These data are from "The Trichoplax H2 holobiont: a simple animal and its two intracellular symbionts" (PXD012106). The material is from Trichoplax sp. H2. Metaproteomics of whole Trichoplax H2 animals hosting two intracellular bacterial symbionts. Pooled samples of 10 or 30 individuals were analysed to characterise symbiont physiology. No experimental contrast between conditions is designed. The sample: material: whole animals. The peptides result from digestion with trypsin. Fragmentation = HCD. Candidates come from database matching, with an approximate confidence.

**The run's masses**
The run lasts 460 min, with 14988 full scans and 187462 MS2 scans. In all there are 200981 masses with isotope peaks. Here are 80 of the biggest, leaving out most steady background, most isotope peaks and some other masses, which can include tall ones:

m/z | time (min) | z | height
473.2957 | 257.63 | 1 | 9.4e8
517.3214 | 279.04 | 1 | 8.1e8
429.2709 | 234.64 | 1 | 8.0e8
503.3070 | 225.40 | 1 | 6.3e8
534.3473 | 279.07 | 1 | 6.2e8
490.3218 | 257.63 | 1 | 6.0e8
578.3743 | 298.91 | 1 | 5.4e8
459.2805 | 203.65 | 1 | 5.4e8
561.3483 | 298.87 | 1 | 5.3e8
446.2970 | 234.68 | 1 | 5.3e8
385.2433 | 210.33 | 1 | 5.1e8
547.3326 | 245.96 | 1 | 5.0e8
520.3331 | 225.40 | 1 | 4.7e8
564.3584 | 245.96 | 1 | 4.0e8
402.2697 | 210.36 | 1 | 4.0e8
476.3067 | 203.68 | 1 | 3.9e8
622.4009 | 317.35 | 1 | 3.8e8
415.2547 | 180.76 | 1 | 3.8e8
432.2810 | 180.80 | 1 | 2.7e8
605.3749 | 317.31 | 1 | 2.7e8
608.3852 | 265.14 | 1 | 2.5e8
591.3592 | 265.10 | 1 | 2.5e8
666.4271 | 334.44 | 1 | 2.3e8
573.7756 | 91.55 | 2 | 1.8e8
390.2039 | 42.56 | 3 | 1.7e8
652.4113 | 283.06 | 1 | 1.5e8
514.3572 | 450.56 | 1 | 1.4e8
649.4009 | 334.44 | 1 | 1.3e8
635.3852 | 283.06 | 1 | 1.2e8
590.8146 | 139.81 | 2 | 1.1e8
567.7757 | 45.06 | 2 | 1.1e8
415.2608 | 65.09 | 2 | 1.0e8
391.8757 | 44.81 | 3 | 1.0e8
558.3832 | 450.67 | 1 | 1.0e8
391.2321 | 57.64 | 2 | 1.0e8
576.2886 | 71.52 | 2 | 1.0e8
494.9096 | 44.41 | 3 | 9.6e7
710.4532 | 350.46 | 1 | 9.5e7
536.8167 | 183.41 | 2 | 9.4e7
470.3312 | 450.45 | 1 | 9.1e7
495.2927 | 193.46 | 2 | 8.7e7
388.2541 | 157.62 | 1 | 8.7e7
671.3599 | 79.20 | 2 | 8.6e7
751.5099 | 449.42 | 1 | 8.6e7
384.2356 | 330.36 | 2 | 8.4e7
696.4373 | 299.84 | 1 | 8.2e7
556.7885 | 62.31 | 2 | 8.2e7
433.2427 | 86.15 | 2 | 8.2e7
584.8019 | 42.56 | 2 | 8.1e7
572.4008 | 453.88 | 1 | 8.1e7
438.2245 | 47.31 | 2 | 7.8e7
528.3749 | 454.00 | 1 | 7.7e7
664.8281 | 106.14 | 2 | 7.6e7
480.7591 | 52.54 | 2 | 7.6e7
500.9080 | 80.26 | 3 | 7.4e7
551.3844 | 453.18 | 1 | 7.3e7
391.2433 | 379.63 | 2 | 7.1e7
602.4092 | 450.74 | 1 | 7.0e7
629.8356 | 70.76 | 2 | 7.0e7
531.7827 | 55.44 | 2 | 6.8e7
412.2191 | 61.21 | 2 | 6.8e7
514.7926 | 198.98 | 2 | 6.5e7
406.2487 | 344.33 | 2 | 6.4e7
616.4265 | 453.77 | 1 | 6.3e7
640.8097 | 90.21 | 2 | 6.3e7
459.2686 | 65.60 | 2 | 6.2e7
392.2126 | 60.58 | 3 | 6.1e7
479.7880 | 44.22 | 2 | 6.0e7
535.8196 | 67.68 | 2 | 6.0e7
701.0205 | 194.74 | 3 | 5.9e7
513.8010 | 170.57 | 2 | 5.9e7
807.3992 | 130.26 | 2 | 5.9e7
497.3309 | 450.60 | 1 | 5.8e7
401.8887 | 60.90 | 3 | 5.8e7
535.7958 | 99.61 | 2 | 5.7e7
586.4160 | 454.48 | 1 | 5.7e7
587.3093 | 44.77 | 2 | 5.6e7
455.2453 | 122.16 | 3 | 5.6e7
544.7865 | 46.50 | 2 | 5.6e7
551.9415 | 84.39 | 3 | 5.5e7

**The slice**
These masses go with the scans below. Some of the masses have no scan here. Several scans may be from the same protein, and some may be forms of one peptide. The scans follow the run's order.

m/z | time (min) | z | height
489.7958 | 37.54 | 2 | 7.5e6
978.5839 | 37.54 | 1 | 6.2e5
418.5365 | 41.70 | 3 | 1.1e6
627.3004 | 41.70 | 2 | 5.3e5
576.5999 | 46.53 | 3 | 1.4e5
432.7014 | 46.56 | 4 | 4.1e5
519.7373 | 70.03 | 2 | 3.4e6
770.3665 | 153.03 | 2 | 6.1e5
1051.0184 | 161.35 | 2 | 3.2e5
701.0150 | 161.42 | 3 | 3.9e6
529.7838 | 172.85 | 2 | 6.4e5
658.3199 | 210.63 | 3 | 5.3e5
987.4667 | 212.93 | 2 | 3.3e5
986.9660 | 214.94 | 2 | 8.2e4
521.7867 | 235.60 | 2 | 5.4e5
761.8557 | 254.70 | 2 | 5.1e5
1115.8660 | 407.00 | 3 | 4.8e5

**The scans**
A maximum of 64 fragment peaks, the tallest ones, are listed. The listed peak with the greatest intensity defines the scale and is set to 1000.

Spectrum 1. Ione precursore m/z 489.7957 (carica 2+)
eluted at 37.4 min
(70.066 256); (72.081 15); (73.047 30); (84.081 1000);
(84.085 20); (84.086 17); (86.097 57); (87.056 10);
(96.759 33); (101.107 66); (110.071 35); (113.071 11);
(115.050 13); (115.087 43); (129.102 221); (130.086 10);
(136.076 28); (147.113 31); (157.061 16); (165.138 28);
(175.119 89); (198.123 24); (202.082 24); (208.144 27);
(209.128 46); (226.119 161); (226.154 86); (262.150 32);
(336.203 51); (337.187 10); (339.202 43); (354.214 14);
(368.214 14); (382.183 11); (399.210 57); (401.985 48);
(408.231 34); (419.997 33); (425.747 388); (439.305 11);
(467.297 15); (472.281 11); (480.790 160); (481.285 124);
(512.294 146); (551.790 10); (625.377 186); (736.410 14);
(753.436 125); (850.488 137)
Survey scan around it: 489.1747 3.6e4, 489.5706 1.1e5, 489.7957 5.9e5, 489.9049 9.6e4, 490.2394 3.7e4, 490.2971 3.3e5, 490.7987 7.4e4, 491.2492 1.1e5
Match: KPQIIHSR
Estimated probability: 0.99
Competing matches: nothing close
Protein: Ribosomal protein L19 (TRIADDRAFT_64417, B3SDH9, Trichoplax adhaerens)
Identified fragments:
(70.066 256) [imm P]; (72.081 15) [none]; (73.047 30) [none]; (84.081 1000) [imm K-NH3];
(84.085 20) [none]; (84.086 17) [none]; (86.097 57) [imm L/I]; (87.056 10) [none];
(96.759 33) [none]; (101.107 66) [a1]; (110.071 35) [imm H]; (113.071 11) [none];
(115.050 13) [none]; (115.087 43) [none]; (129.102 221) [none]; (130.086 10) [none];
(136.076 28) [none]; (147.113 31) [none]; (157.061 16) [none]; (165.138 28) [none];
(175.119 89) [y1]; (198.123 24) [internal PQ-CO]; (202.082 24) [none]; (208.144 27) [b2-H2O];
(209.128 46) [b2-NH3]; (226.119 161) [internal PQ]; (226.154 86) [b2]; (262.150 32) [y2];
(336.203 51) [b3-H2O]; (337.187 10) [b3-NH3]; (339.202 43) [internal PQI]; (354.214 14) [b3];
(368.214 14) [y6-H2O^2]; (382.183 11) [y3-NH3]; (399.210 57) [y3]; (401.985 48) [none];
(408.231 34) [none]; (419.997 33) [none]; (425.747 388) [y7^2]; (439.305 11) [a4];
(467.297 15) [b4]; (472.281 11) [none]; (480.790 160) [parent-H2O^2]; (481.285 124) [parent-NH3^2];
(512.294 146) [y4]; (551.790 10) [none]; (625.377 186) [y5]; (736.410 14) [y6-NH3];
(753.436 125) [y6]; (850.488 137) [y7]

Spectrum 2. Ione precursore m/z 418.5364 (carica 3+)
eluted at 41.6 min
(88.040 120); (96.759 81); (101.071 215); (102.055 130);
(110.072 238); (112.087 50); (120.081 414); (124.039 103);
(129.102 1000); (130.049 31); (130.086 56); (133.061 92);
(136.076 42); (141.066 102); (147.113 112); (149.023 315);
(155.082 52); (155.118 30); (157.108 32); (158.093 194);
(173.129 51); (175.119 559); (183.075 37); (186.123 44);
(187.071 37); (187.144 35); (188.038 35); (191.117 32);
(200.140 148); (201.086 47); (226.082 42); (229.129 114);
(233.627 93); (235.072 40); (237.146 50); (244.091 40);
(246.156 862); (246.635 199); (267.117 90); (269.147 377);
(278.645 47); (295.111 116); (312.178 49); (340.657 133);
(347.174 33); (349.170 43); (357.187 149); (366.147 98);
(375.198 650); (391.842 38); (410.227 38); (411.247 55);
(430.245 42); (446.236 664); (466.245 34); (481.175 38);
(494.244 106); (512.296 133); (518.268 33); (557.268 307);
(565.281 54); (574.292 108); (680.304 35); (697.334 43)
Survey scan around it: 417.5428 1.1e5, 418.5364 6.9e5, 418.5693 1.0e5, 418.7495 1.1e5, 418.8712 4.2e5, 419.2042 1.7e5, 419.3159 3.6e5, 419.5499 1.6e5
Match: AKM[Oxidation]FADQAEAR
Estimated probability: 0.99
Competing matches: nothing close
Protein: Ribosomal protein L19 (TRIADDRAFT_64417, B3SDH9, Trichoplax adhaerens)
Identified fragments:
(88.040 120) [imm D]; (96.759 81) [none]; (101.071 215) [imm Q]; (102.055 130) [imm E];
(110.072 238) [none]; (112.087 50) [imm R-NH3]; (120.081 414) [imm F]; (124.039 103) [none];
(129.102 1000) [none]; (130.049 31) [none]; (130.086 56) [none]; (133.061 92) [none];
(136.076 42) [none]; (141.066 102) [none]; (147.113 112) [none]; (149.023 315) [none];
(155.082 52) [none]; (155.118 30) [none]; (157.108 32) [y1-H2O]; (158.093 194) [y1-NH3];
(173.129 51) [none]; (175.119 559) [y1]; (183.075 37) [internal AE-H2O]; (186.123 44) [none];
(187.071 37) [internal AD]; (187.144 35) [none]; (188.038 35) [none]; (191.117 32) [none];
(200.140 148) [b2]; (201.086 47) [internal AE]; (226.082 42) [none]; (229.129 114) [y2-NH3];
(233.627 93) [none]; (235.072 40) [none]; (237.146 50) [none]; (244.091 40) [internal DQ];
(246.156 862) [y2]; (246.635 199) [none]; (267.117 90) [internal M[Oxidation]F-CO]; (269.147 377) [none];
(278.645 47) [y5-H2O^2]; (295.111 116) [internal M[Oxidation]F]; (312.178 49) [none]; (340.657 133) [b6^2];
(347.174 33) [b3]; (349.170 43) [none]; (357.187 149) [y3-H2O]; (366.147 98) [internal M[Oxidation]FA];
(375.198 650) [y3]; (391.842 38) [none]; (410.227 38) [none]; (411.247 55) [none];
(430.245 42) [b4-CH4SO]; (446.236 664) [y4]; (466.245 34) [a4]; (481.175 38) [internal M[Oxidation]FAD];
(494.244 106) [b4]; (512.296 133) [none]; (518.268 33) [none]; (557.268 307) [y5-NH3];
(565.281 54) [b5]; (574.292 108) [y5]; (680.304 35) [b6]; (697.334 43) [none]

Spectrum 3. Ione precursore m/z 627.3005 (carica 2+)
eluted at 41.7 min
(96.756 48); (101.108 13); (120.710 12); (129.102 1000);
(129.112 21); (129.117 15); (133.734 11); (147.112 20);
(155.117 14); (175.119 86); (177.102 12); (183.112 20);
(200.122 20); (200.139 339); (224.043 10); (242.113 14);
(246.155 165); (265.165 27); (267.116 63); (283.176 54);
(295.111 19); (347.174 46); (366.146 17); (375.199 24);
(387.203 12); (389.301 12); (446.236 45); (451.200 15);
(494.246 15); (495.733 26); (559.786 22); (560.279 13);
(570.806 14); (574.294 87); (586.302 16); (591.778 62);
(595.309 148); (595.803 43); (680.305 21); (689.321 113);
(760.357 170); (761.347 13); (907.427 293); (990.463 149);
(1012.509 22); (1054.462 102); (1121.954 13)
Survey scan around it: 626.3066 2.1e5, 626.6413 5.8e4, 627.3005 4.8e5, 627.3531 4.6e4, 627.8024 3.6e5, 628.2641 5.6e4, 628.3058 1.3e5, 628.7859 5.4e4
The same neutral mass as scan 2, in a different charge state and at about the same time. The peaks in common include scan 2's b3, b4, b6, y1, y2, y3, y4 and y5.
Match: AKM[Oxidation]FADQAEAR
Estimated probability: 0.99
Competing matches: nothing close
Protein: Ribosomal protein L19 (TRIADDRAFT_64417, B3SDH9, Trichoplax adhaerens)
Identified fragments:
(96.756 48) [none]; (101.108 13) [imm K]; (120.710 12) [none]; (129.102 1000) [none];
(129.112 21) [imm R]; (129.117 15) [none]; (133.734 11) [none]; (147.112 20) [none];
(155.117 14) [none]; (175.119 86) [y1]; (177.102 12) [none]; (183.112 20) [b2-NH3];
(200.122 20) [none]; (200.139 339) [b2]; (224.043 10) [none]; (242.113 14) [none];
(246.155 165) [y2]; (265.165 27) [none]; (267.116 63) [internal M[Oxidation]F-CO]; (283.176 54) [b3-CH4SO];
(295.111 19) [internal M[Oxidation]F]; (347.174 46) [b3]; (366.146 17) [internal M[Oxidation]FA]; (375.199 24) [y3];
(387.203 12) [none]; (389.301 12) [none]; (446.236 45) [y4]; (451.200 15) [none];
(494.246 15) [b4]; (495.733 26) [none]; (559.786 22) [y10-CH4SO^2]; (560.279 13) [none];
(570.806 14) [none]; (574.294 87) [y5]; (586.302 16) [none]; (591.778 62) [y10^2];
(595.309 148) [none]; (595.803 43) [none]; (680.305 21) [b6]; (689.321 113) [y6];
(760.357 170) [y7]; (761.347 13) [none]; (907.427 293) [y8]; (990.463 149) [y9-CH4SO];
(1012.509 22) [none]; (1054.462 102) [y9]; (1121.954 13) [none]

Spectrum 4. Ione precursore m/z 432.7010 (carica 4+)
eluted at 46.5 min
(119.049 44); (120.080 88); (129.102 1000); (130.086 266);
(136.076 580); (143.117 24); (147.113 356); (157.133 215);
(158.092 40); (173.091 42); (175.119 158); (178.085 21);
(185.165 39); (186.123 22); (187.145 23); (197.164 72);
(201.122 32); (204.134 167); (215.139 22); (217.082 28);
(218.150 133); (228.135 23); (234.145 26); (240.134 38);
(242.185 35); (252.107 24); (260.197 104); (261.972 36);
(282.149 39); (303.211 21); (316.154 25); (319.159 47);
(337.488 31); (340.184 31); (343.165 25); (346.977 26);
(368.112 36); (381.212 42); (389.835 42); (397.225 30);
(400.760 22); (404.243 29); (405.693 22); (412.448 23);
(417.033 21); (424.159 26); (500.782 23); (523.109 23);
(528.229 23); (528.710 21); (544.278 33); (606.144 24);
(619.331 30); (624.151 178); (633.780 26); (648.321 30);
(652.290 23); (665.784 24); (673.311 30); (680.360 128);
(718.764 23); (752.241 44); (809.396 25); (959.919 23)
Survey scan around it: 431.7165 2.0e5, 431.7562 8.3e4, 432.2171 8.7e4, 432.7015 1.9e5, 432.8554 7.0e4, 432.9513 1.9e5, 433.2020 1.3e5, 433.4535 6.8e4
Match: KIDNHM[Oxidation]YHEYYAK
Estimated probability: 0.99
Competing matches: nothing close
Protein: Ribosomal protein L19 (TRIADDRAFT_64417, B3SDH9, Trichoplax adhaerens)
Identified fragments:
(119.049 44) [none]; (120.080 88) [none]; (129.102 1000) [y1-H2O]; (130.086 266) [y1-NH3];
(136.076 580) [imm Y]; (143.117 24) [none]; (147.113 356) [y1]; (157.133 215) [none];
(158.092 40) [none]; (173.091 42) [none]; (175.119 158) [none]; (178.085 21) [none];
(185.165 39) [none]; (186.123 22) [none]; (187.145 23) [none]; (197.164 72) [none];
(201.122 32) [y2-NH3]; (204.134 167) [none]; (215.139 22) [none]; (217.082 28) [none];
(218.150 133) [y2]; (228.135 23) [none]; (234.145 26) [none]; (240.134 38) [none];
(242.185 35) [b2]; (252.107 24) [none]; (260.197 104) [none]; (261.972 36) [none];
(282.149 39) [none]; (303.211 21) [none]; (316.154 25) [none]; (319.159 47) [none];
(337.488 31) [none]; (340.184 31) [b3-NH3]; (343.165 25) [none]; (346.977 26) [none];
(368.112 36) [none]; (381.212 42) [y3]; (389.835 42) [none]; (397.225 30) [none];
(400.760 22) [none]; (404.243 29) [none]; (405.693 22) [y6^2]; (412.448 23) [none];
(417.033 21) [none]; (424.159 26) [none]; (500.782 23) [none]; (523.109 23) [none];
(528.229 23) [none]; (528.710 21) [none]; (544.278 33) [y4]; (606.144 24) [none];
(619.331 30) [none]; (624.151 178) [none]; (633.780 26) [none]; (648.321 30) [none];
(652.290 23) [none]; (665.784 24) [b10-NH3^2]; (673.311 30) [y5]; (680.360 128) [none];
(718.764 23) [none]; (752.241 44) [none]; (809.396 25) [none]; (959.919 23) [none]

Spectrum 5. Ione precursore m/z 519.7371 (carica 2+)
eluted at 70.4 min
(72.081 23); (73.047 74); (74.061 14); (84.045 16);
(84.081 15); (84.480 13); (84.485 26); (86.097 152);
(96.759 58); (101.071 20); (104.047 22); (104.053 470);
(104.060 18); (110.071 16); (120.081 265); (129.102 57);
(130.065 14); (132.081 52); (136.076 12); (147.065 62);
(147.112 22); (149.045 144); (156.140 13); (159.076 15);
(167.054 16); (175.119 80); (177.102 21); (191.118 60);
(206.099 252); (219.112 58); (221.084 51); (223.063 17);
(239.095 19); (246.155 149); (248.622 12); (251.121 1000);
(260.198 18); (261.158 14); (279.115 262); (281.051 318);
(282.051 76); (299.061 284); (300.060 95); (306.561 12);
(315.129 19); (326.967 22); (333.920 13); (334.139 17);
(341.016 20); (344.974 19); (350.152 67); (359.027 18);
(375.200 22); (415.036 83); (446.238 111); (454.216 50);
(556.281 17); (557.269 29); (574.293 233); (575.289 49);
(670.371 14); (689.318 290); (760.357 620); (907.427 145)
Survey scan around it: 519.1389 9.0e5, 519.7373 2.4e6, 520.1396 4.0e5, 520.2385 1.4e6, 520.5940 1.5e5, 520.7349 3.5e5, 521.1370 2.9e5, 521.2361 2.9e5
Against scan 3, the neutral mass is about 215.13 Da lighter. The peaks in common include scan 3's y1, y2, y3, y4, y5, y6, y7 and y8. Moved by the same mass: scan 3's b4 to 279.115 (b2 here).
Match: MFADQAEAR
Estimated probability: 0.99
Competing matches: nothing close
Protein: Ribosomal protein L19 (TRIADDRAFT_64417, B3SDH9, Trichoplax adhaerens)
Identified fragments:
(72.081 23) [none]; (73.047 74) [none]; (74.061 14) [none]; (84.045 16) [imm E-H2O];
(84.081 15) [none]; (84.480 13) [none]; (84.485 26) [none]; (86.097 152) [none];
(96.759 58) [none]; (101.071 20) [imm Q]; (104.047 22) [none]; (104.053 470) [imm M];
(104.060 18) [none]; (110.071 16) [none]; (120.081 265) [imm F]; (129.102 57) [none];
(130.065 14) [none]; (132.081 52) [none]; (136.076 12) [none]; (147.065 62) [none];
(147.112 22) [none]; (149.045 144) [none]; (156.140 13) [none]; (159.076 15) [none];
(167.054 16) [none]; (175.119 80) [y1]; (177.102 21) [none]; (191.118 60) [internal FA-CO];
(206.099 252) [none]; (219.112 58) [internal FA]; (221.084 51) [none]; (223.063 17) [none];
(239.095 19) [none]; (246.155 149) [y2]; (248.622 12) [none]; (251.121 1000) [a2];
(260.198 18) [none]; (261.158 14) [none]; (279.115 262) [b2]; (281.051 318) [none];
(282.051 76) [none]; (299.061 284) [none]; (300.060 95) [none]; (306.561 12) [none];
(315.129 19) [internal ADQ]; (326.967 22) [none]; (333.920 13) [none]; (334.139 17) [internal FAD];
(341.016 20) [none]; (344.974 19) [none]; (350.152 67) [b3]; (359.027 18) [none];
(375.200 22) [y3]; (415.036 83) [none]; (446.238 111) [y4]; (454.216 50) [y8^2];
(556.281 17) [y5-H2O]; (557.269 29) [y5-NH3]; (574.293 233) [y5]; (575.289 49) [none];
(670.371 14) [none]; (689.318 290) [y6]; (760.357 620) [y7]; (907.427 145) [y8]

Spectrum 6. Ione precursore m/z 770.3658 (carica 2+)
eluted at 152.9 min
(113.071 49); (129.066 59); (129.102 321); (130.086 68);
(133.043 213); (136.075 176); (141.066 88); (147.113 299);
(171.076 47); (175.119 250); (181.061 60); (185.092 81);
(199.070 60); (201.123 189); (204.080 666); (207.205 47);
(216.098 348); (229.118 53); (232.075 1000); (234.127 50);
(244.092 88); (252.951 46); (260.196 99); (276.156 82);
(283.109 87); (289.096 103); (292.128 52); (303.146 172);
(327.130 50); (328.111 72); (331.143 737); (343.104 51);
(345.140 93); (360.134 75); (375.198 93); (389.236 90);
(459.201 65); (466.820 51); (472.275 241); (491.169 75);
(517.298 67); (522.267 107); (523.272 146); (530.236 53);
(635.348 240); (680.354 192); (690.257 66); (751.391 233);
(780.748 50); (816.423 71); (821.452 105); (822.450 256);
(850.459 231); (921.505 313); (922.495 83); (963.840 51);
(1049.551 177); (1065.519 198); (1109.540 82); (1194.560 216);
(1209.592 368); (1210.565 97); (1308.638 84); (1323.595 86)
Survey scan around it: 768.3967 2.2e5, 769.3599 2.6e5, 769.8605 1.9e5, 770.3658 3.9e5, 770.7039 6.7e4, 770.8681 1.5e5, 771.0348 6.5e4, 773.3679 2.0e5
Match: C[Carbamidomethyl]AVC[Carbamidomethyl]QAVAYQLEK
Estimated probability: 0.99
Competing matches: nothing close
Protein: DUF3456 domain-containing protein (TRIADDRAFT_61956, B3SCF8, Trichoplax adhaerens)
Identified fragments:
(113.071 49) [none]; (129.066 59) [none]; (129.102 321) [y1-H2O]; (130.086 68) [y1-NH3];
(133.043 213) [a1]; (136.075 176) [imm Y]; (141.066 88) [none]; (147.113 299) [y1];
(171.076 47) [none]; (175.119 250) [none]; (181.061 60) [none]; (185.092 81) [none];
(199.070 60) [none]; (201.123 189) [none]; (204.080 666) [a2]; (207.205 47) [none];
(216.098 348) [none]; (229.118 53) [none]; (232.075 1000) [b2]; (234.127 50) [none];
(244.092 88) [none]; (252.951 46) [none]; (260.196 99) [none]; (276.156 82) [y2];
(283.109 87) [none]; (289.096 103) [internal C[Carbamidomethyl]Q]; (292.128 52) [internal YQ]; (303.146 172) [a3];
(327.130 50) [none]; (328.111 72) [none]; (331.143 737) [b3]; (343.104 51) [none];
(345.140 93) [none]; (360.134 75) [none]; (375.198 93) [none]; (389.236 90) [y3];
(459.201 65) [internal AVC[Carbamidomethyl]Q]; (466.820 51) [none]; (472.275 241) [none]; (491.169 75) [b4];
(517.298 67) [y4]; (522.267 107) [none]; (523.272 146) [none]; (530.236 53) [none];
(635.348 240) [none]; (680.354 192) [y5]; (690.257 66) [b6]; (751.391 233) [y6];
(780.748 50) [none]; (816.423 71) [none]; (821.452 105) [none]; (822.450 256) [none];
(850.459 231) [y7]; (921.505 313) [y8]; (922.495 83) [none]; (963.840 51) [none];
(1049.551 177) [y9]; (1065.519 198) [none]; (1109.540 82) [none]; (1194.560 216) [none];
(1209.592 368) [y10]; (1210.565 97) [none]; (1308.638 84) [y11]; (1323.595 86) [none]

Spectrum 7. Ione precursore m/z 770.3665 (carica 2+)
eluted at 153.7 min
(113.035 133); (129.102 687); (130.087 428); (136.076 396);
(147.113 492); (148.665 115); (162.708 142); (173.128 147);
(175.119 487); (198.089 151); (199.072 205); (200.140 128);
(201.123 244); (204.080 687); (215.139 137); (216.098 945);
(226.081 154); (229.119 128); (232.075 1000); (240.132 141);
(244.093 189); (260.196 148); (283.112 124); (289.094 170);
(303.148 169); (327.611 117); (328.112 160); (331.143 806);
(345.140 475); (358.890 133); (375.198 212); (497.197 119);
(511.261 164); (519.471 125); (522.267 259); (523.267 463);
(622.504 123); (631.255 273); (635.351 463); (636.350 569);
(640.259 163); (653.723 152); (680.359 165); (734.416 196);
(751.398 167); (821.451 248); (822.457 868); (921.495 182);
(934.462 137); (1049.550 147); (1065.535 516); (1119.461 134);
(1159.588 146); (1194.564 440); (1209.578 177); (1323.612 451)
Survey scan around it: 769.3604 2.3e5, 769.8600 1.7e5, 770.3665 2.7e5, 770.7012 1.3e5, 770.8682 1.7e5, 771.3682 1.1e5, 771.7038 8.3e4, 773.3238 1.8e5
Same precursor as scan 6. Recurring here: that scan's b2, b3, y1, y5, y6, y8, y9 and y10.
Match: C[Carbamidomethyl]AVC[Carbamidomethyl]QAVAYQLEK
Estimated probability: 0.98
Competing matches: nothing close
Protein: DUF3456 domain-containing protein (TRIADDRAFT_61956, B3SCF8, Trichoplax adhaerens)
Identified fragments:
(113.035 133) [none]; (129.102 687) [y1-H2O]; (130.087 428) [y1-NH3]; (136.076 396) [imm Y];
(147.113 492) [y1]; (148.665 115) [none]; (162.708 142) [none]; (173.128 147) [none];
(175.119 487) [none]; (198.089 151) [none]; (199.072 205) [none]; (200.140 128) [none];
(201.123 244) [none]; (204.080 687) [a2]; (215.139 137) [none]; (216.098 945) [none];
(226.081 154) [none]; (229.119 128) [none]; (232.075 1000) [b2]; (240.132 141) [none];
(244.093 189) [none]; (260.196 148) [none]; (283.112 124) [none]; (289.094 170) [none];
(303.148 169) [a3]; (327.611 117) [none]; (328.112 160) [none]; (331.143 806) [b3];
(345.140 475) [none]; (358.890 133) [none]; (375.198 212) [none]; (497.197 119) [none];
(511.261 164) [none]; (519.471 125) [none]; (522.267 259) [none]; (523.267 463) [none];
(622.504 123) [none]; (631.255 273) [none]; (635.351 463) [none]; (636.350 569) [none];
(640.259 163) [none]; (653.723 152) [none]; (680.359 165) [y5]; (734.416 196) [none];
(751.398 167) [y6]; (821.451 248) [none]; (822.457 868) [none]; (921.495 182) [y8];
(934.462 137) [none]; (1049.550 147) [y9]; (1065.535 516) [none]; (1119.461 134) [none];
(1159.588 146) [none]; (1194.564 440) [none]; (1209.578 177) [y10]; (1323.612 451) [none]

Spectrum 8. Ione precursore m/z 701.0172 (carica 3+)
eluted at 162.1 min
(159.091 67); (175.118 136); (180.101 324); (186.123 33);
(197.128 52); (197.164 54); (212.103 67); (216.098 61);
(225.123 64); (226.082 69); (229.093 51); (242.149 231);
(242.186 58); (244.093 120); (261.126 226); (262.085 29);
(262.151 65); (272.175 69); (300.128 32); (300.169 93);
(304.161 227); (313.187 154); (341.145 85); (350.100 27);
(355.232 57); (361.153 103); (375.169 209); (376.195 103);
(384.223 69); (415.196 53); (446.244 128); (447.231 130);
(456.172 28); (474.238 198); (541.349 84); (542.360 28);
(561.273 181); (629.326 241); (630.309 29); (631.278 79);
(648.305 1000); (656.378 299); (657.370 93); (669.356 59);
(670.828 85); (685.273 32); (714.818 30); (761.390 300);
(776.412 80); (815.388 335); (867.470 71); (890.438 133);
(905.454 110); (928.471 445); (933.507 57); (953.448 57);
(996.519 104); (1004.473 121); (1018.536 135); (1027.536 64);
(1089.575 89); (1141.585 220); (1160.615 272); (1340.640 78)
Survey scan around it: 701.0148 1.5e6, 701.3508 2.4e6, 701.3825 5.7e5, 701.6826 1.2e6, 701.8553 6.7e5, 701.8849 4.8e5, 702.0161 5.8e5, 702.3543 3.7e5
Match: KIWLDPNETNEISNANSR
Estimated probability: 0.99
Competing matches: nothing close
Protein: Ribosomal protein L19 (TRIADDRAFT_64417, B3SDH9, Trichoplax adhaerens)
Identified fragments:
(159.091 67) [imm W]; (175.118 136) [y1]; (180.101 324) [none]; (186.123 33) [none];
(197.128 52) [none]; (197.164 54) [none]; (212.103 67) [none]; (216.098 61) [none];
(225.123 64) [none]; (226.082 69) [none]; (229.093 51) [none]; (242.149 231) [none];
(242.186 58) [b2]; (244.093 120) [none]; (261.126 226) [none]; (262.085 29) [none];
(262.151 65) [y2]; (272.175 69) [none]; (300.128 32) [internal NAN]; (300.169 93) [none];
(304.161 227) [none]; (313.187 154) [none]; (341.145 85) [internal PNE]; (350.100 27) [none];
(355.232 57) [none]; (361.153 103) [none]; (375.169 209) [none]; (376.195 103) [y3];
(384.223 69) [none]; (415.196 53) [internal WLD]; (446.244 128) [none]; (447.231 130) [y4];
(456.172 28) [internal DPNE]; (474.238 198) [none]; (541.349 84) [b4]; (542.360 28) [none];
(561.273 181) [y5]; (629.326 241) [none]; (630.309 29) [none]; (631.278 79) [y6-NH3];
(648.305 1000) [y6]; (656.378 299) [b5]; (657.370 93) [none]; (669.356 59) [none];
(670.828 85) [b11^2]; (685.273 32) [internal PNETNE]; (714.818 30) [y13-NH3^2]; (761.390 300) [y7];
(776.412 80) [none]; (815.388 335) [none]; (867.470 71) [b7]; (890.438 133) [y8];
(905.454 110) [none]; (928.471 445) [none]; (933.507 57) [none]; (953.448 57) [none];
(996.519 104) [b8]; (1004.473 121) [y9]; (1018.536 135) [none]; (1027.536 64) [none];
(1089.575 89) [none]; (1141.585 220) [none]; (1160.615 272) [none]; (1340.640 78) [b11]
Another precursor seems to contribute: LQAALESDVNTLK/2 at m/z 701.38, with b2 242.149, b3 313.187, b4 384.223, y7 776.412, y8 905.454, y9 1018.536, y10 1089.575, y11 1160.615

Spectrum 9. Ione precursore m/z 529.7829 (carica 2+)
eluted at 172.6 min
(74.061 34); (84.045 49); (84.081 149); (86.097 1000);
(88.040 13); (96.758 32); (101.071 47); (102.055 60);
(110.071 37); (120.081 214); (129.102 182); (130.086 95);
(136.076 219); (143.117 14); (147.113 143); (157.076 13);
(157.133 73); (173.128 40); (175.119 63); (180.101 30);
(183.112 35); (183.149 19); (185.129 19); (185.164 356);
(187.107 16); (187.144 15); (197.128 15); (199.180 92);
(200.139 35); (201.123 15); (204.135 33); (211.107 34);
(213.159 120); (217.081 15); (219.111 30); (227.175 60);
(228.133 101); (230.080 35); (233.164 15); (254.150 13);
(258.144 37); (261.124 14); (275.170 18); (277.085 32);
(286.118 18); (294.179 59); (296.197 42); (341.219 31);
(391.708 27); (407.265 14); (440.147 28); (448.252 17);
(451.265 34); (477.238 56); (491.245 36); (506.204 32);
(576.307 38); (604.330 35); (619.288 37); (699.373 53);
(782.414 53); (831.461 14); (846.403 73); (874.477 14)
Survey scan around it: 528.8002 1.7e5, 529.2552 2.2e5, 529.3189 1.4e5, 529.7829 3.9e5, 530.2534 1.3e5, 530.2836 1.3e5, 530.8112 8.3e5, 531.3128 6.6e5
Match: VLM[Oxidation]EYIFK
Estimated probability: 0.99
Competing matches: nothing close
Protein: Ribosomal protein L19 (TRIADDRAFT_64417, B3SDH9, Trichoplax adhaerens)
Identified fragments:
(74.061 34) [none]; (84.045 49) [imm E-H2O]; (84.081 149) [imm K-NH3]; (86.097 1000) [imm L/I];
(88.040 13) [none]; (96.758 32) [none]; (101.071 47) [none]; (102.055 60) [imm E];
(110.071 37) [none]; (120.081 214) [imm F]; (129.102 182) [y1-H2O]; (130.086 95) [y1-NH3];
(136.076 219) [imm Y]; (143.117 14) [none]; (147.113 143) [y1]; (157.076 13) [none];
(157.133 73) [none]; (173.128 40) [none]; (175.119 63) [none]; (180.101 30) [none];
(183.112 35) [none]; (183.149 19) [none]; (185.129 19) [none]; (185.164 356) [a2];
(187.107 16) [none]; (187.144 15) [none]; (197.128 15) [none]; (199.180 92) [none];
(200.139 35) [none]; (201.123 15) [none]; (204.135 33) [none]; (211.107 34) [none];
(213.159 120) [b2]; (217.081 15) [none]; (219.111 30) [none]; (227.175 60) [none];
(228.133 101) [none]; (230.080 35) [none]; (233.164 15) [none]; (254.150 13) [none];
(258.144 37) [none]; (261.124 14) [internal LM[Oxidation]]; (275.170 18) [none]; (277.085 32) [internal M[Oxidation]E];
(286.118 18) [none]; (294.179 59) [y2]; (296.197 42) [b3-CH4SO]; (341.219 31) [none];
(391.708 27) [none]; (407.265 14) [y3]; (440.147 28) [internal M[Oxidation]EY]; (448.252 17) [none];
(451.265 34) [none]; (477.238 56) [none]; (491.245 36) [none]; (506.204 32) [none];
(576.307 38) [none]; (604.330 35) [none]; (619.288 37) [none]; (699.373 53) [y5];
(782.414 53) [none]; (831.461 14) [none]; (846.403 73) [y6]; (874.477 14) [none]

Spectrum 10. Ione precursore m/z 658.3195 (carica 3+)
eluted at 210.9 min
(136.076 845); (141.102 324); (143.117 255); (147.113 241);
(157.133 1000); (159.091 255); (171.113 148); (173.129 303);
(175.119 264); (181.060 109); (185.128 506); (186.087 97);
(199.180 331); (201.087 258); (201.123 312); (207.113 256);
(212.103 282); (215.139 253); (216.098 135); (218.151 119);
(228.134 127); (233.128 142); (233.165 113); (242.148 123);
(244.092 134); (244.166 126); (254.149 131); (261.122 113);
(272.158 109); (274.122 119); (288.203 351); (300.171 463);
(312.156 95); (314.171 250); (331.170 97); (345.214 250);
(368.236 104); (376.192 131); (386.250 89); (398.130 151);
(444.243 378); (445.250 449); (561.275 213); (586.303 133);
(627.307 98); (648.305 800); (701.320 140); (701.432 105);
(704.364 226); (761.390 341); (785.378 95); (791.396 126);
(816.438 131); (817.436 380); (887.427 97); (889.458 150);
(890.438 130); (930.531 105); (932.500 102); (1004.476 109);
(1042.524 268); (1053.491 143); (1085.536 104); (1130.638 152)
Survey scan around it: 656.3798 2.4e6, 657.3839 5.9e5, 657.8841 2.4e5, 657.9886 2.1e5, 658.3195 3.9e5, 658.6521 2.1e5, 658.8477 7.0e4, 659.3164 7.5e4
Compared with scan 8, this peptide measures about 128.09 Da lighter. The peaks in common include scan 8's y1, y3, y5, y6, y7, y8 and y9.
Match: IWLDPNETNEISNANSR
Estimated probability: 0.99
Competing matches: nothing close
Protein: Ribosomal protein L19 (TRIADDRAFT_64417, B3SDH9, Trichoplax adhaerens)
Identified fragments:
(136.076 845) [none]; (141.102 324) [none]; (143.117 255) [none]; (147.113 241) [none];
(157.133 1000) [none]; (159.091 255) [imm W]; (171.113 148) [none]; (173.129 303) [none];
(175.119 264) [y1]; (181.060 109) [none]; (185.128 506) [none]; (186.087 97) [none];
(199.180 331) [none]; (201.087 258) [none]; (201.123 312) [none]; (207.113 256) [none];
(212.103 282) [none]; (215.139 253) [none]; (216.098 135) [none]; (218.151 119) [none];
(228.134 127) [none]; (233.128 142) [none]; (233.165 113) [none]; (242.148 123) [none];
(244.092 134) [none]; (244.166 126) [none]; (254.149 131) [none]; (261.122 113) [none];
(272.158 109) [none]; (274.122 119) [none]; (288.203 351) [none]; (300.171 463) [b2];
(312.156 95) [none]; (314.171 250) [none]; (331.170 97) [none]; (345.214 250) [none];
(368.236 104) [none]; (376.192 131) [y3]; (386.250 89) [none]; (398.130 151) [none];
(444.243 378) [none]; (445.250 449) [none]; (561.275 213) [y5]; (586.303 133) [none];
(627.307 98) [none]; (648.305 800) [y6]; (701.320 140) [none]; (701.432 105) [none];
(704.364 226) [none]; (761.390 341) [y7]; (785.378 95) [none]; (791.396 126) [none];
(816.438 131) [none]; (817.436 380) [none]; (887.427 97) [none]; (889.458 150) [none];
(890.438 130) [y8]; (930.531 105) [none]; (932.500 102) [none]; (1004.476 109) [y9];
(1042.524 268) [none]; (1053.491 143) [none]; (1085.536 104) [none]; (1130.638 152) [none]

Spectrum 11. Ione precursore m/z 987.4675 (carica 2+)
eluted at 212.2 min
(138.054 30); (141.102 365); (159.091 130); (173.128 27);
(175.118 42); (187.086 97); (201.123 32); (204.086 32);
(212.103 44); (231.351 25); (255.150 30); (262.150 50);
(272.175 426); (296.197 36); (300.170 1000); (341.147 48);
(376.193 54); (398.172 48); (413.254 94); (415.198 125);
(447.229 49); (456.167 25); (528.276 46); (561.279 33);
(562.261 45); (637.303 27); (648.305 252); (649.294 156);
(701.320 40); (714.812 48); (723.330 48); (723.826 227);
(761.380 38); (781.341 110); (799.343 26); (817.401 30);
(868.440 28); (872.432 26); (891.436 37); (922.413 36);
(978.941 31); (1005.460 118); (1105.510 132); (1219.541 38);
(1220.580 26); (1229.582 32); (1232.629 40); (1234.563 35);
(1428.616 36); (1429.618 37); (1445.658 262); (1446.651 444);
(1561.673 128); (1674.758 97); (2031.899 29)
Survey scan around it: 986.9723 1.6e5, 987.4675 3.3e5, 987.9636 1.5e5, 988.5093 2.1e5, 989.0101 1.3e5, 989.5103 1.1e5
Relative to scan 10, this peptide measures about 0.98 Da heavier. Shared peaks include that scan's b2, y1, y3, y5, y6 and y7.
Match: IWLDPN[Deamidated]ETNEISNANSR
Estimated probability: 0.95
Competing matches: nothing close
Protein: Ribosomal protein L19 (TRIADDRAFT_64417, B3SDH9, Trichoplax adhaerens)
Identified fragments:
(138.054 30) [none]; (141.102 365) [none]; (159.091 130) [imm W]; (173.128 27) [internal IS-CO];
(175.118 42) [y1]; (187.086 97) [none]; (201.123 32) [internal IS]; (204.086 32) [none];
(212.103 44) [none]; (231.351 25) [none]; (255.150 30) [none]; (262.150 50) [y2];
(272.175 426) [a2]; (296.197 36) [none]; (300.170 1000) [b2]; (341.147 48) [none];
(376.193 54) [y3]; (398.172 48) [none]; (413.254 94) [b3]; (415.198 125) [internal WLD];
(447.229 49) [y4]; (456.167 25) [none]; (528.276 46) [b4]; (561.279 33) [y5];
(562.261 45) [none]; (637.303 27) [none]; (648.305 252) [y6]; (649.294 156) [none];
(701.320 40) [none]; (714.812 48) [y13-H2O^2]; (723.330 48) [b6-NH3]; (723.826 227) [y13^2];
(761.380 38) [y7]; (781.341 110) [y14^2]; (799.343 26) [none]; (817.401 30) [none];
(868.440 28) [none]; (872.432 26) [y8-H2O]; (891.436 37) [none]; (922.413 36) [y16-NH3^2];
(978.941 31) [parent-NH3^2]; (1005.460 118) [none]; (1105.510 132) [y10]; (1219.541 38) [none];
(1220.580 26) [none]; (1229.582 32) [none]; (1232.629 40) [none]; (1234.563 35) [y11];
(1428.616 36) [y13-H2O]; (1429.618 37) [y13-NH3]; (1445.658 262) [none]; (1446.651 444) [y13];
(1561.673 128) [y14]; (1674.758 97) [y15]; (2031.899 29) [none]

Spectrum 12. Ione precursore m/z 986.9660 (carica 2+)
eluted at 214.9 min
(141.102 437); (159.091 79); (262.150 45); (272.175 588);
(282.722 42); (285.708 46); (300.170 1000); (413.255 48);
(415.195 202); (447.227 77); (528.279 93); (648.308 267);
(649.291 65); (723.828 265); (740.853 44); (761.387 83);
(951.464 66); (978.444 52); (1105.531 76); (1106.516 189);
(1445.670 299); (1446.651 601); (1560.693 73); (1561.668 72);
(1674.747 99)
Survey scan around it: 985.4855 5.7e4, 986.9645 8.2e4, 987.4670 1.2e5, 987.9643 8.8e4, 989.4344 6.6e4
The same neutral mass as scan 10, in a different charge state, but 4 min later. Recurring here: that scan's b2, y6 and y7.
Match: IWLDPNETNEISNANSR
Estimated probability: 0.90
Competing matches: nothing close
Protein: Ribosomal protein L19 (TRIADDRAFT_64417, B3SDH9, Trichoplax adhaerens)
Identified fragments:
(141.102 437) [none]; (159.091 79) [imm W]; (262.150 45) [y2]; (272.175 588) [a2];
(282.722 42) [none]; (285.708 46) [none]; (300.170 1000) [b2]; (413.255 48) [b3];
(415.195 202) [internal WLD]; (447.227 77) [y4]; (528.279 93) [b4]; (648.308 267) [y6];
(649.291 65) [none]; (723.828 265) [none]; (740.853 44) [none]; (761.387 83) [y7];
(951.464 66) [b8-H2O]; (978.444 52) [parent-NH3^2]; (1105.531 76) [y10]; (1106.516 189) [none];
(1445.670 299) [y13]; (1446.651 601) [none]; (1560.693 73) [y14]; (1561.668 72) [none];
(1674.747 99) [none]

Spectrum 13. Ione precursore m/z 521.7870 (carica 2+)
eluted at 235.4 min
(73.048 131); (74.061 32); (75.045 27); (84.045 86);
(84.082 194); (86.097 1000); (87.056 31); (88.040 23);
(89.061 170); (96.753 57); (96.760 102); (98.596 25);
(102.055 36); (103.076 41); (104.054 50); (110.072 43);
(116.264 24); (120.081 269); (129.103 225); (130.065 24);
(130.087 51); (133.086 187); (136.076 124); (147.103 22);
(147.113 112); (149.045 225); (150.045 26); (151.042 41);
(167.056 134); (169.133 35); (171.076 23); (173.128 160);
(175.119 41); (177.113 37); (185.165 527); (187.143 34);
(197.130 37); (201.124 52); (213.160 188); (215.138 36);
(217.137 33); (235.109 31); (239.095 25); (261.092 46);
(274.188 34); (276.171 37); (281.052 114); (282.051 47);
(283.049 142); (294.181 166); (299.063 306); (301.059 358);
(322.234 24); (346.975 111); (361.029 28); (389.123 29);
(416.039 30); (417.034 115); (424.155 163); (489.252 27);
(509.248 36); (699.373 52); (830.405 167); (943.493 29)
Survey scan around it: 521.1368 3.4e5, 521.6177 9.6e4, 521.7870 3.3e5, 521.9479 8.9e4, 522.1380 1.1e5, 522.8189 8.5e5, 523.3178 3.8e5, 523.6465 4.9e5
Compared with scan 9, the neutral mass is about 15.99 Da lighter. Shared peaks include that scan's b2, y1, y2 and y5. Moved by the same mass: that scan's y6 to 830.405.
Match: VLMEYIFK
Estimated probability: 0.99
Competing matches: nothing close
Protein: Ribosomal protein L19 (TRIADDRAFT_64417, B3SDH9, Trichoplax adhaerens)
Identified fragments:
(73.048 131) [none]; (74.061 32) [none]; (75.045 27) [none]; (84.045 86) [imm E-H2O];
(84.082 194) [imm K-NH3]; (86.097 1000) [imm L/I]; (87.056 31) [none]; (88.040 23) [none];
(89.061 170) [none]; (96.753 57) [none]; (96.760 102) [none]; (98.596 25) [none];
(102.055 36) [imm E]; (103.076 41) [none]; (104.054 50) [imm M]; (110.072 43) [none];
(116.264 24) [none]; (120.081 269) [imm F]; (129.103 225) [y1-H2O]; (130.065 24) [none];
(130.087 51) [y1-NH3]; (133.086 187) [none]; (136.076 124) [imm Y]; (147.103 22) [none];
(147.113 112) [y1]; (149.045 225) [none]; (150.045 26) [none]; (151.042 41) [none];
(167.056 134) [none]; (169.133 35) [none]; (171.076 23) [none]; (173.128 160) [none];
(175.119 41) [none]; (177.113 37) [none]; (185.165 527) [a2]; (187.143 34) [none];
(197.130 37) [none]; (201.124 52) [none]; (213.160 188) [b2]; (215.138 36) [none];
(217.137 33) [none]; (235.109 31) [none]; (239.095 25) [none]; (261.092 46) [internal ME];
(274.188 34) [none]; (276.171 37) [y2-H2O]; (281.052 114) [none]; (282.051 47) [none];
(283.049 142) [none]; (294.181 166) [y2]; (299.063 306) [none]; (301.059 358) [none];
(322.234 24) [none]; (346.975 111) [none]; (361.029 28) [none]; (389.123 29) [none];
(416.039 30) [none]; (417.034 115) [none]; (424.155 163) [internal MEY]; (489.252 27) [none];
(509.248 36) [none]; (699.373 52) [y5]; (830.405 167) [y6]; (943.493 29) [y7]

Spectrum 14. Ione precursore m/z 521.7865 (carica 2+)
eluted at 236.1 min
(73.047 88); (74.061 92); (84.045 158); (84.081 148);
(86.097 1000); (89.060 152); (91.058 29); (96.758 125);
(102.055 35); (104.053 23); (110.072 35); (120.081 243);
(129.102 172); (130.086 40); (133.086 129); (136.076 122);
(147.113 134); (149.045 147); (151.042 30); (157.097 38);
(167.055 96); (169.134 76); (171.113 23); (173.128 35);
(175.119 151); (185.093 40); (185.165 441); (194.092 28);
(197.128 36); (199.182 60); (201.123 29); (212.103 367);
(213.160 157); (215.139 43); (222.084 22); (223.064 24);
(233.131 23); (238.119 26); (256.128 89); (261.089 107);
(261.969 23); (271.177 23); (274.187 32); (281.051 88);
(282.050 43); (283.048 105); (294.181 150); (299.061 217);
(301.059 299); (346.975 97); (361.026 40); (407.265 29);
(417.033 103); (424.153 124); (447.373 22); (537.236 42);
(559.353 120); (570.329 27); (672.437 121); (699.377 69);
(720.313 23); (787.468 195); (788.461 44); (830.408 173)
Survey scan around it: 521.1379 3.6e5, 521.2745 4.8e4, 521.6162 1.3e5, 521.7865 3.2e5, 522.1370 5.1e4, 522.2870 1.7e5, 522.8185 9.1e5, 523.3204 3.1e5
Same precursor as scan 13. Shared peaks include that scan's b2, y1, y2, y5 and y6.
Match: VLMEYIFK
Estimated probability: 0.99
Competing matches: nothing close
Protein: Ribosomal protein L19 (TRIADDRAFT_64417, B3SDH9, Trichoplax adhaerens)
Identified fragments:
(73.047 88) [none]; (74.061 92) [none]; (84.045 158) [imm E-H2O]; (84.081 148) [imm K-NH3];
(86.097 1000) [imm L/I]; (89.060 152) [none]; (91.058 29) [none]; (96.758 125) [none];
(102.055 35) [imm E]; (104.053 23) [imm M]; (110.072 35) [none]; (120.081 243) [imm F];
(129.102 172) [y1-H2O]; (130.086 40) [y1-NH3]; (133.086 129) [none]; (136.076 122) [imm Y];
(147.113 134) [y1]; (149.045 147) [none]; (151.042 30) [none]; (157.097 38) [none];
(167.055 96) [none]; (169.134 76) [none]; (171.113 23) [none]; (173.128 35) [none];
(175.119 151) [none]; (185.093 40) [none]; (185.165 441) [a2]; (194.092 28) [none];
(197.128 36) [none]; (199.182 60) [none]; (201.123 29) [none]; (212.103 367) [none];
(213.160 157) [b2]; (215.139 43) [none]; (222.084 22) [none]; (223.064 24) [none];
(233.131 23) [none]; (238.119 26) [none]; (256.128 89) [none]; (261.089 107) [none];
(261.969 23) [none]; (271.177 23) [none]; (274.187 32) [none]; (281.051 88) [none];
(282.050 43) [none]; (283.048 105) [none]; (294.181 150) [y2]; (299.061 217) [none];
(301.059 299) [none]; (346.975 97) [none]; (361.026 40) [none]; (407.265 29) [y3];
(417.033 103) [none]; (424.153 124) [internal MEY]; (447.373 22) [none]; (537.236 42) [internal LMEY];
(559.353 120) [none]; (570.329 27) [y4]; (672.437 121) [none]; (699.377 69) [y5];
(720.313 23) [none]; (787.468 195) [none]; (788.461 44) [none]; (830.408 173) [y6]

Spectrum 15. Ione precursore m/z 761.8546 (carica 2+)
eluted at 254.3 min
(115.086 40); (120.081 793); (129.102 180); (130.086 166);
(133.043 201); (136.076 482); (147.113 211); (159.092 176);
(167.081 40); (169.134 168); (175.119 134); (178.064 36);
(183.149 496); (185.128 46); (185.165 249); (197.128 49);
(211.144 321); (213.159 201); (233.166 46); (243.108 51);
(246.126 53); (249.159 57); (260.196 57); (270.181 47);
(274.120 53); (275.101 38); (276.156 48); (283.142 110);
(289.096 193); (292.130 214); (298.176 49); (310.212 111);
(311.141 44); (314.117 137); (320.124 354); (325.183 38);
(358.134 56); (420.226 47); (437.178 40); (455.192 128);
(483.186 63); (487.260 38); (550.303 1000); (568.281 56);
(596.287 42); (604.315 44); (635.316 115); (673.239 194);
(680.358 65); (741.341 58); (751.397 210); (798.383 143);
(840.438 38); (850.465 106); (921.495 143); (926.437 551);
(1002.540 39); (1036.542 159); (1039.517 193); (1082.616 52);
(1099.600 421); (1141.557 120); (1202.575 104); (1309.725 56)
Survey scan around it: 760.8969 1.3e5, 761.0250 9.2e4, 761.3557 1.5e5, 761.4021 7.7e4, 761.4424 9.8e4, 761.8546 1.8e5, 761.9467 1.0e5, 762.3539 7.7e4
Relative to scan 6, the neutral mass is about 17.02 Da lighter. The peaks in common include that scan's y1, y2, y5, y6, y7 and y8. Shifted by that mass: scan 6's b3 to 314.117, b6 to 673.239.
Match: C[Pyro-carbamidomethyl]AVC[Carbamidomethyl]QAVAYQLEK
Estimated probability: 0.70
Competing matches: other [0.30]
Protein: DUF3456 domain-containing protein (TRIADDRAFT_61956, B3SCF8, Trichoplax adhaerens), if the peptide is right
Identified fragments:
(115.086 40) [none]; (120.081 793) [none]; (129.102 180) [y1-H2O]; (130.086 166) [y1-NH3];
(133.043 201) [imm C(cam)]; (136.076 482) [imm Y]; (147.113 211) [y1]; (159.092 176) [none];
(167.081 40) [none]; (169.134 168) [none]; (175.119 134) [none]; (178.064 36) [none];
(183.149 496) [none]; (185.128 46) [none]; (185.165 249) [none]; (197.128 49) [none];
(211.144 321) [none]; (213.159 201) [none]; (233.166 46) [none]; (243.108 51) [none];
(246.126 53) [none]; (249.159 57) [none]; (260.196 57) [none]; (270.181 47) [none];
(274.120 53) [none]; (275.101 38) [none]; (276.156 48) [y2]; (283.142 110) [none];
(289.096 193) [none]; (292.130 214) [none]; (298.176 49) [none]; (310.212 111) [none];
(311.141 44) [none]; (314.117 137) [b3]; (320.124 354) [none]; (325.183 38) [none];
(358.134 56) [none]; (420.226 47) [none]; (437.178 40) [none]; (455.192 128) [none];
(483.186 63) [none]; (487.260 38) [none]; (550.303 1000) [none]; (568.281 56) [none];
(596.287 42) [y10-H2O^2]; (604.315 44) [none]; (635.316 115) [none]; (673.239 194) [b6];
(680.358 65) [y5]; (741.341 58) [none]; (751.397 210) [y6]; (798.383 143) [none];
(840.438 38) [none]; (850.465 106) [y7]; (921.495 143) [y8]; (926.437 551) [none];
(1002.540 39) [none]; (1036.542 159) [none]; (1039.517 193) [none]; (1082.616 52) [none];
(1099.600 421) [none]; (1141.557 120) [none]; (1202.575 104) [none]; (1309.725 56) [none]

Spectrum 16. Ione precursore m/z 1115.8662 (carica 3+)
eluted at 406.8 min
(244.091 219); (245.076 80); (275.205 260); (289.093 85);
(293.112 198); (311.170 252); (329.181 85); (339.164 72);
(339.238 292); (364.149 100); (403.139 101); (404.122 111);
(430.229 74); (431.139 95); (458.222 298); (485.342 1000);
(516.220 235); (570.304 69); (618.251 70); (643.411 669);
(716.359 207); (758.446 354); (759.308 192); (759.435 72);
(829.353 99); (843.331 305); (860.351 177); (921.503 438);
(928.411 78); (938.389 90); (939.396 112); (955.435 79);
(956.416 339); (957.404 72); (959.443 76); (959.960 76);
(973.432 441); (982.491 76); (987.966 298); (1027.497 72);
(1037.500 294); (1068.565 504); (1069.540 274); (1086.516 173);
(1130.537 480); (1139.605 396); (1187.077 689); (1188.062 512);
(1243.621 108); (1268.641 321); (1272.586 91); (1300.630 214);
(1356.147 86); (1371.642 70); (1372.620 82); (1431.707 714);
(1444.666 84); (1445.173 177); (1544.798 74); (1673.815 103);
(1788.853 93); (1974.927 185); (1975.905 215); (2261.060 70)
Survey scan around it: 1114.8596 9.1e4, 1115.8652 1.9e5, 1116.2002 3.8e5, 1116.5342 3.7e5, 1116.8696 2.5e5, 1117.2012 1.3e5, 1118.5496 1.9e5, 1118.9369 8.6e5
Match: LTNEC[Carbamidomethyl]QNILGEVGEDEIYEAFYDGTPLKK
Estimated probability: 0.99
Competing matches: nothing close
Protein: DUF3456 domain-containing protein (TRIADDRAFT_61956, B3SCF8, Trichoplax adhaerens)
Identified fragments:
(244.091 219) [internal NE]; (245.076 80) [internal ED]; (275.205 260) [y2]; (289.093 85) [internal C[Carbamidomethyl]Q];
(293.112 198) [internal YE]; (311.170 252) [b3-H2O]; (329.181 85) [b3]; (339.164 72) [none];
(339.238 292) [internal PLK]; (364.149 100) [internal YEA]; (403.139 101) [internal C[Carbamidomethyl]QN]; (404.122 111) [internal NEC[Carbamidomethyl]];
(430.229 74) [a4]; (431.139 95) [internal GEDE]; (458.222 298) [b4]; (485.342 1000) [y4];
(516.220 235) [internal C[Carbamidomethyl]QNI]; (570.304 69) [y10^2]; (618.251 70) [b5]; (643.411 669) [y6];
(716.359 207) [y12^2]; (758.446 354) [y7]; (759.308 192) [none]; (759.435 72) [none];
(829.353 99) [none]; (843.331 305) [b7-NH3]; (860.351 177) [b7]; (921.503 438) [y8];
(928.411 78) [none]; (938.389 90) [none]; (939.396 112) [none]; (955.435 79) [b8-H2O];
(956.416 339) [b8-NH3]; (957.404 72) [none]; (959.443 76) [y16^2]; (959.960 76) [none];
(973.432 441) [b8]; (982.491 76) [none]; (987.966 298) [y17^2]; (1027.497 72) [none];
(1037.500 294) [y18^2]; (1068.565 504) [y9]; (1069.540 274) [none]; (1086.516 173) [b9];
(1130.537 480) [y20^2]; (1139.605 396) [y10]; (1187.077 689) [y21^2]; (1188.062 512) [none];
(1243.621 108) [y22^2]; (1268.641 321) [y11]; (1272.586 91) [b11]; (1300.630 214) [y23^2];
(1356.147 86) [y24-NH3^2]; (1371.642 70) [b12]; (1372.620 82) [none]; (1431.707 714) [y12];
(1444.666 84) [y25^2]; (1445.173 177) [y25^2 13C]; (1544.798 74) [y13]; (1673.815 103) [y14];
(1788.853 93) [y15]; (1974.927 185) [y17]; (1975.905 215) [none]; (2261.060 70) [none]

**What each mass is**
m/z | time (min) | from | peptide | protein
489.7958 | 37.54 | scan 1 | KPQIIHSR | Ribosomal protein L19 (B3SDH9)
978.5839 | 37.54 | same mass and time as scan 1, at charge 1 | KPQIIHSR | Ribosomal protein L19 (B3SDH9)
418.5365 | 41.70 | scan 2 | AKM[Oxidation]FADQAEAR | Ribosomal protein L19 (B3SDH9)
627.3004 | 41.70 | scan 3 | AKM[Oxidation]FADQAEAR | Ribosomal protein L19 (B3SDH9)
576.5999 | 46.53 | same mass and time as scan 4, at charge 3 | KIDNHM[Oxidation]YHEYYAK | Ribosomal protein L19 (B3SDH9)
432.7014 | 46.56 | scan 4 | KIDNHM[Oxidation]YHEYYAK | Ribosomal protein L19 (B3SDH9)
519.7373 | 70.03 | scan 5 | MFADQAEAR | Ribosomal protein L19 (B3SDH9)
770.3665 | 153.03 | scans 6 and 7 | C[Carbamidomethyl]AVC[Carbamidomethyl]QAVAYQLEK | DUF3456 domain-containing protein (B3SCF8)
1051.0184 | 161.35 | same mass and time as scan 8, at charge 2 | KIWLDPNETNEISNANSR | Ribosomal protein L19 (B3SDH9)
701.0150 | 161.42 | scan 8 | KIWLDPNETNEISNANSR | Ribosomal protein L19 (B3SDH9)
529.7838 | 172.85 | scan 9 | VLM[Oxidation]EYIFK | Ribosomal protein L19 (B3SDH9)
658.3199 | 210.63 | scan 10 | IWLDPNETNEISNANSR | Ribosomal protein L19 (B3SDH9)
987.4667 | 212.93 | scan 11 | IWLDPN[Deamidated]ETNEISNANSR | Ribosomal protein L19 (B3SDH9)
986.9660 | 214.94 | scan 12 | IWLDPNETNEISNANSR | Ribosomal protein L19 (B3SDH9)
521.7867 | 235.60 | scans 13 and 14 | VLMEYIFK | Ribosomal protein L19 (B3SDH9)
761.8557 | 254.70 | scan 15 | C[Pyro-carbamidomethyl]AVC[Carbamidomethyl]QAVAYQLEK (uncertain) | DUF3456 domain-containing protein (B3SCF8), if the peptide is right
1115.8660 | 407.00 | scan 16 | LTNEC[Carbamidomethyl]QNILGEVGEDEIYEAFYDGTPLKK | DUF3456 domain-containing protein (B3SCF8)

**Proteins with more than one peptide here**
- Scans 1, 2, 3, 4, 5, 8, 9, 10, 11, 12, 13 and 14: 7 peptides of Ribosomal protein L19 (TRIADDRAFT_64417, B3SDH9, Trichoplax adhaerens). These scans cover residues 21-38, 53-60, 114-126, 137-144 and 152-162 of its 196 residues.
- Scans 6, 7 and 16: 2 peptides of DUF3456 domain-containing protein (TRIADDRAFT_61956, B3SCF8, Trichoplax adhaerens). These scans cover residues 53-65 and 135-163 of its 180 residues. Scan 15 may belong here too.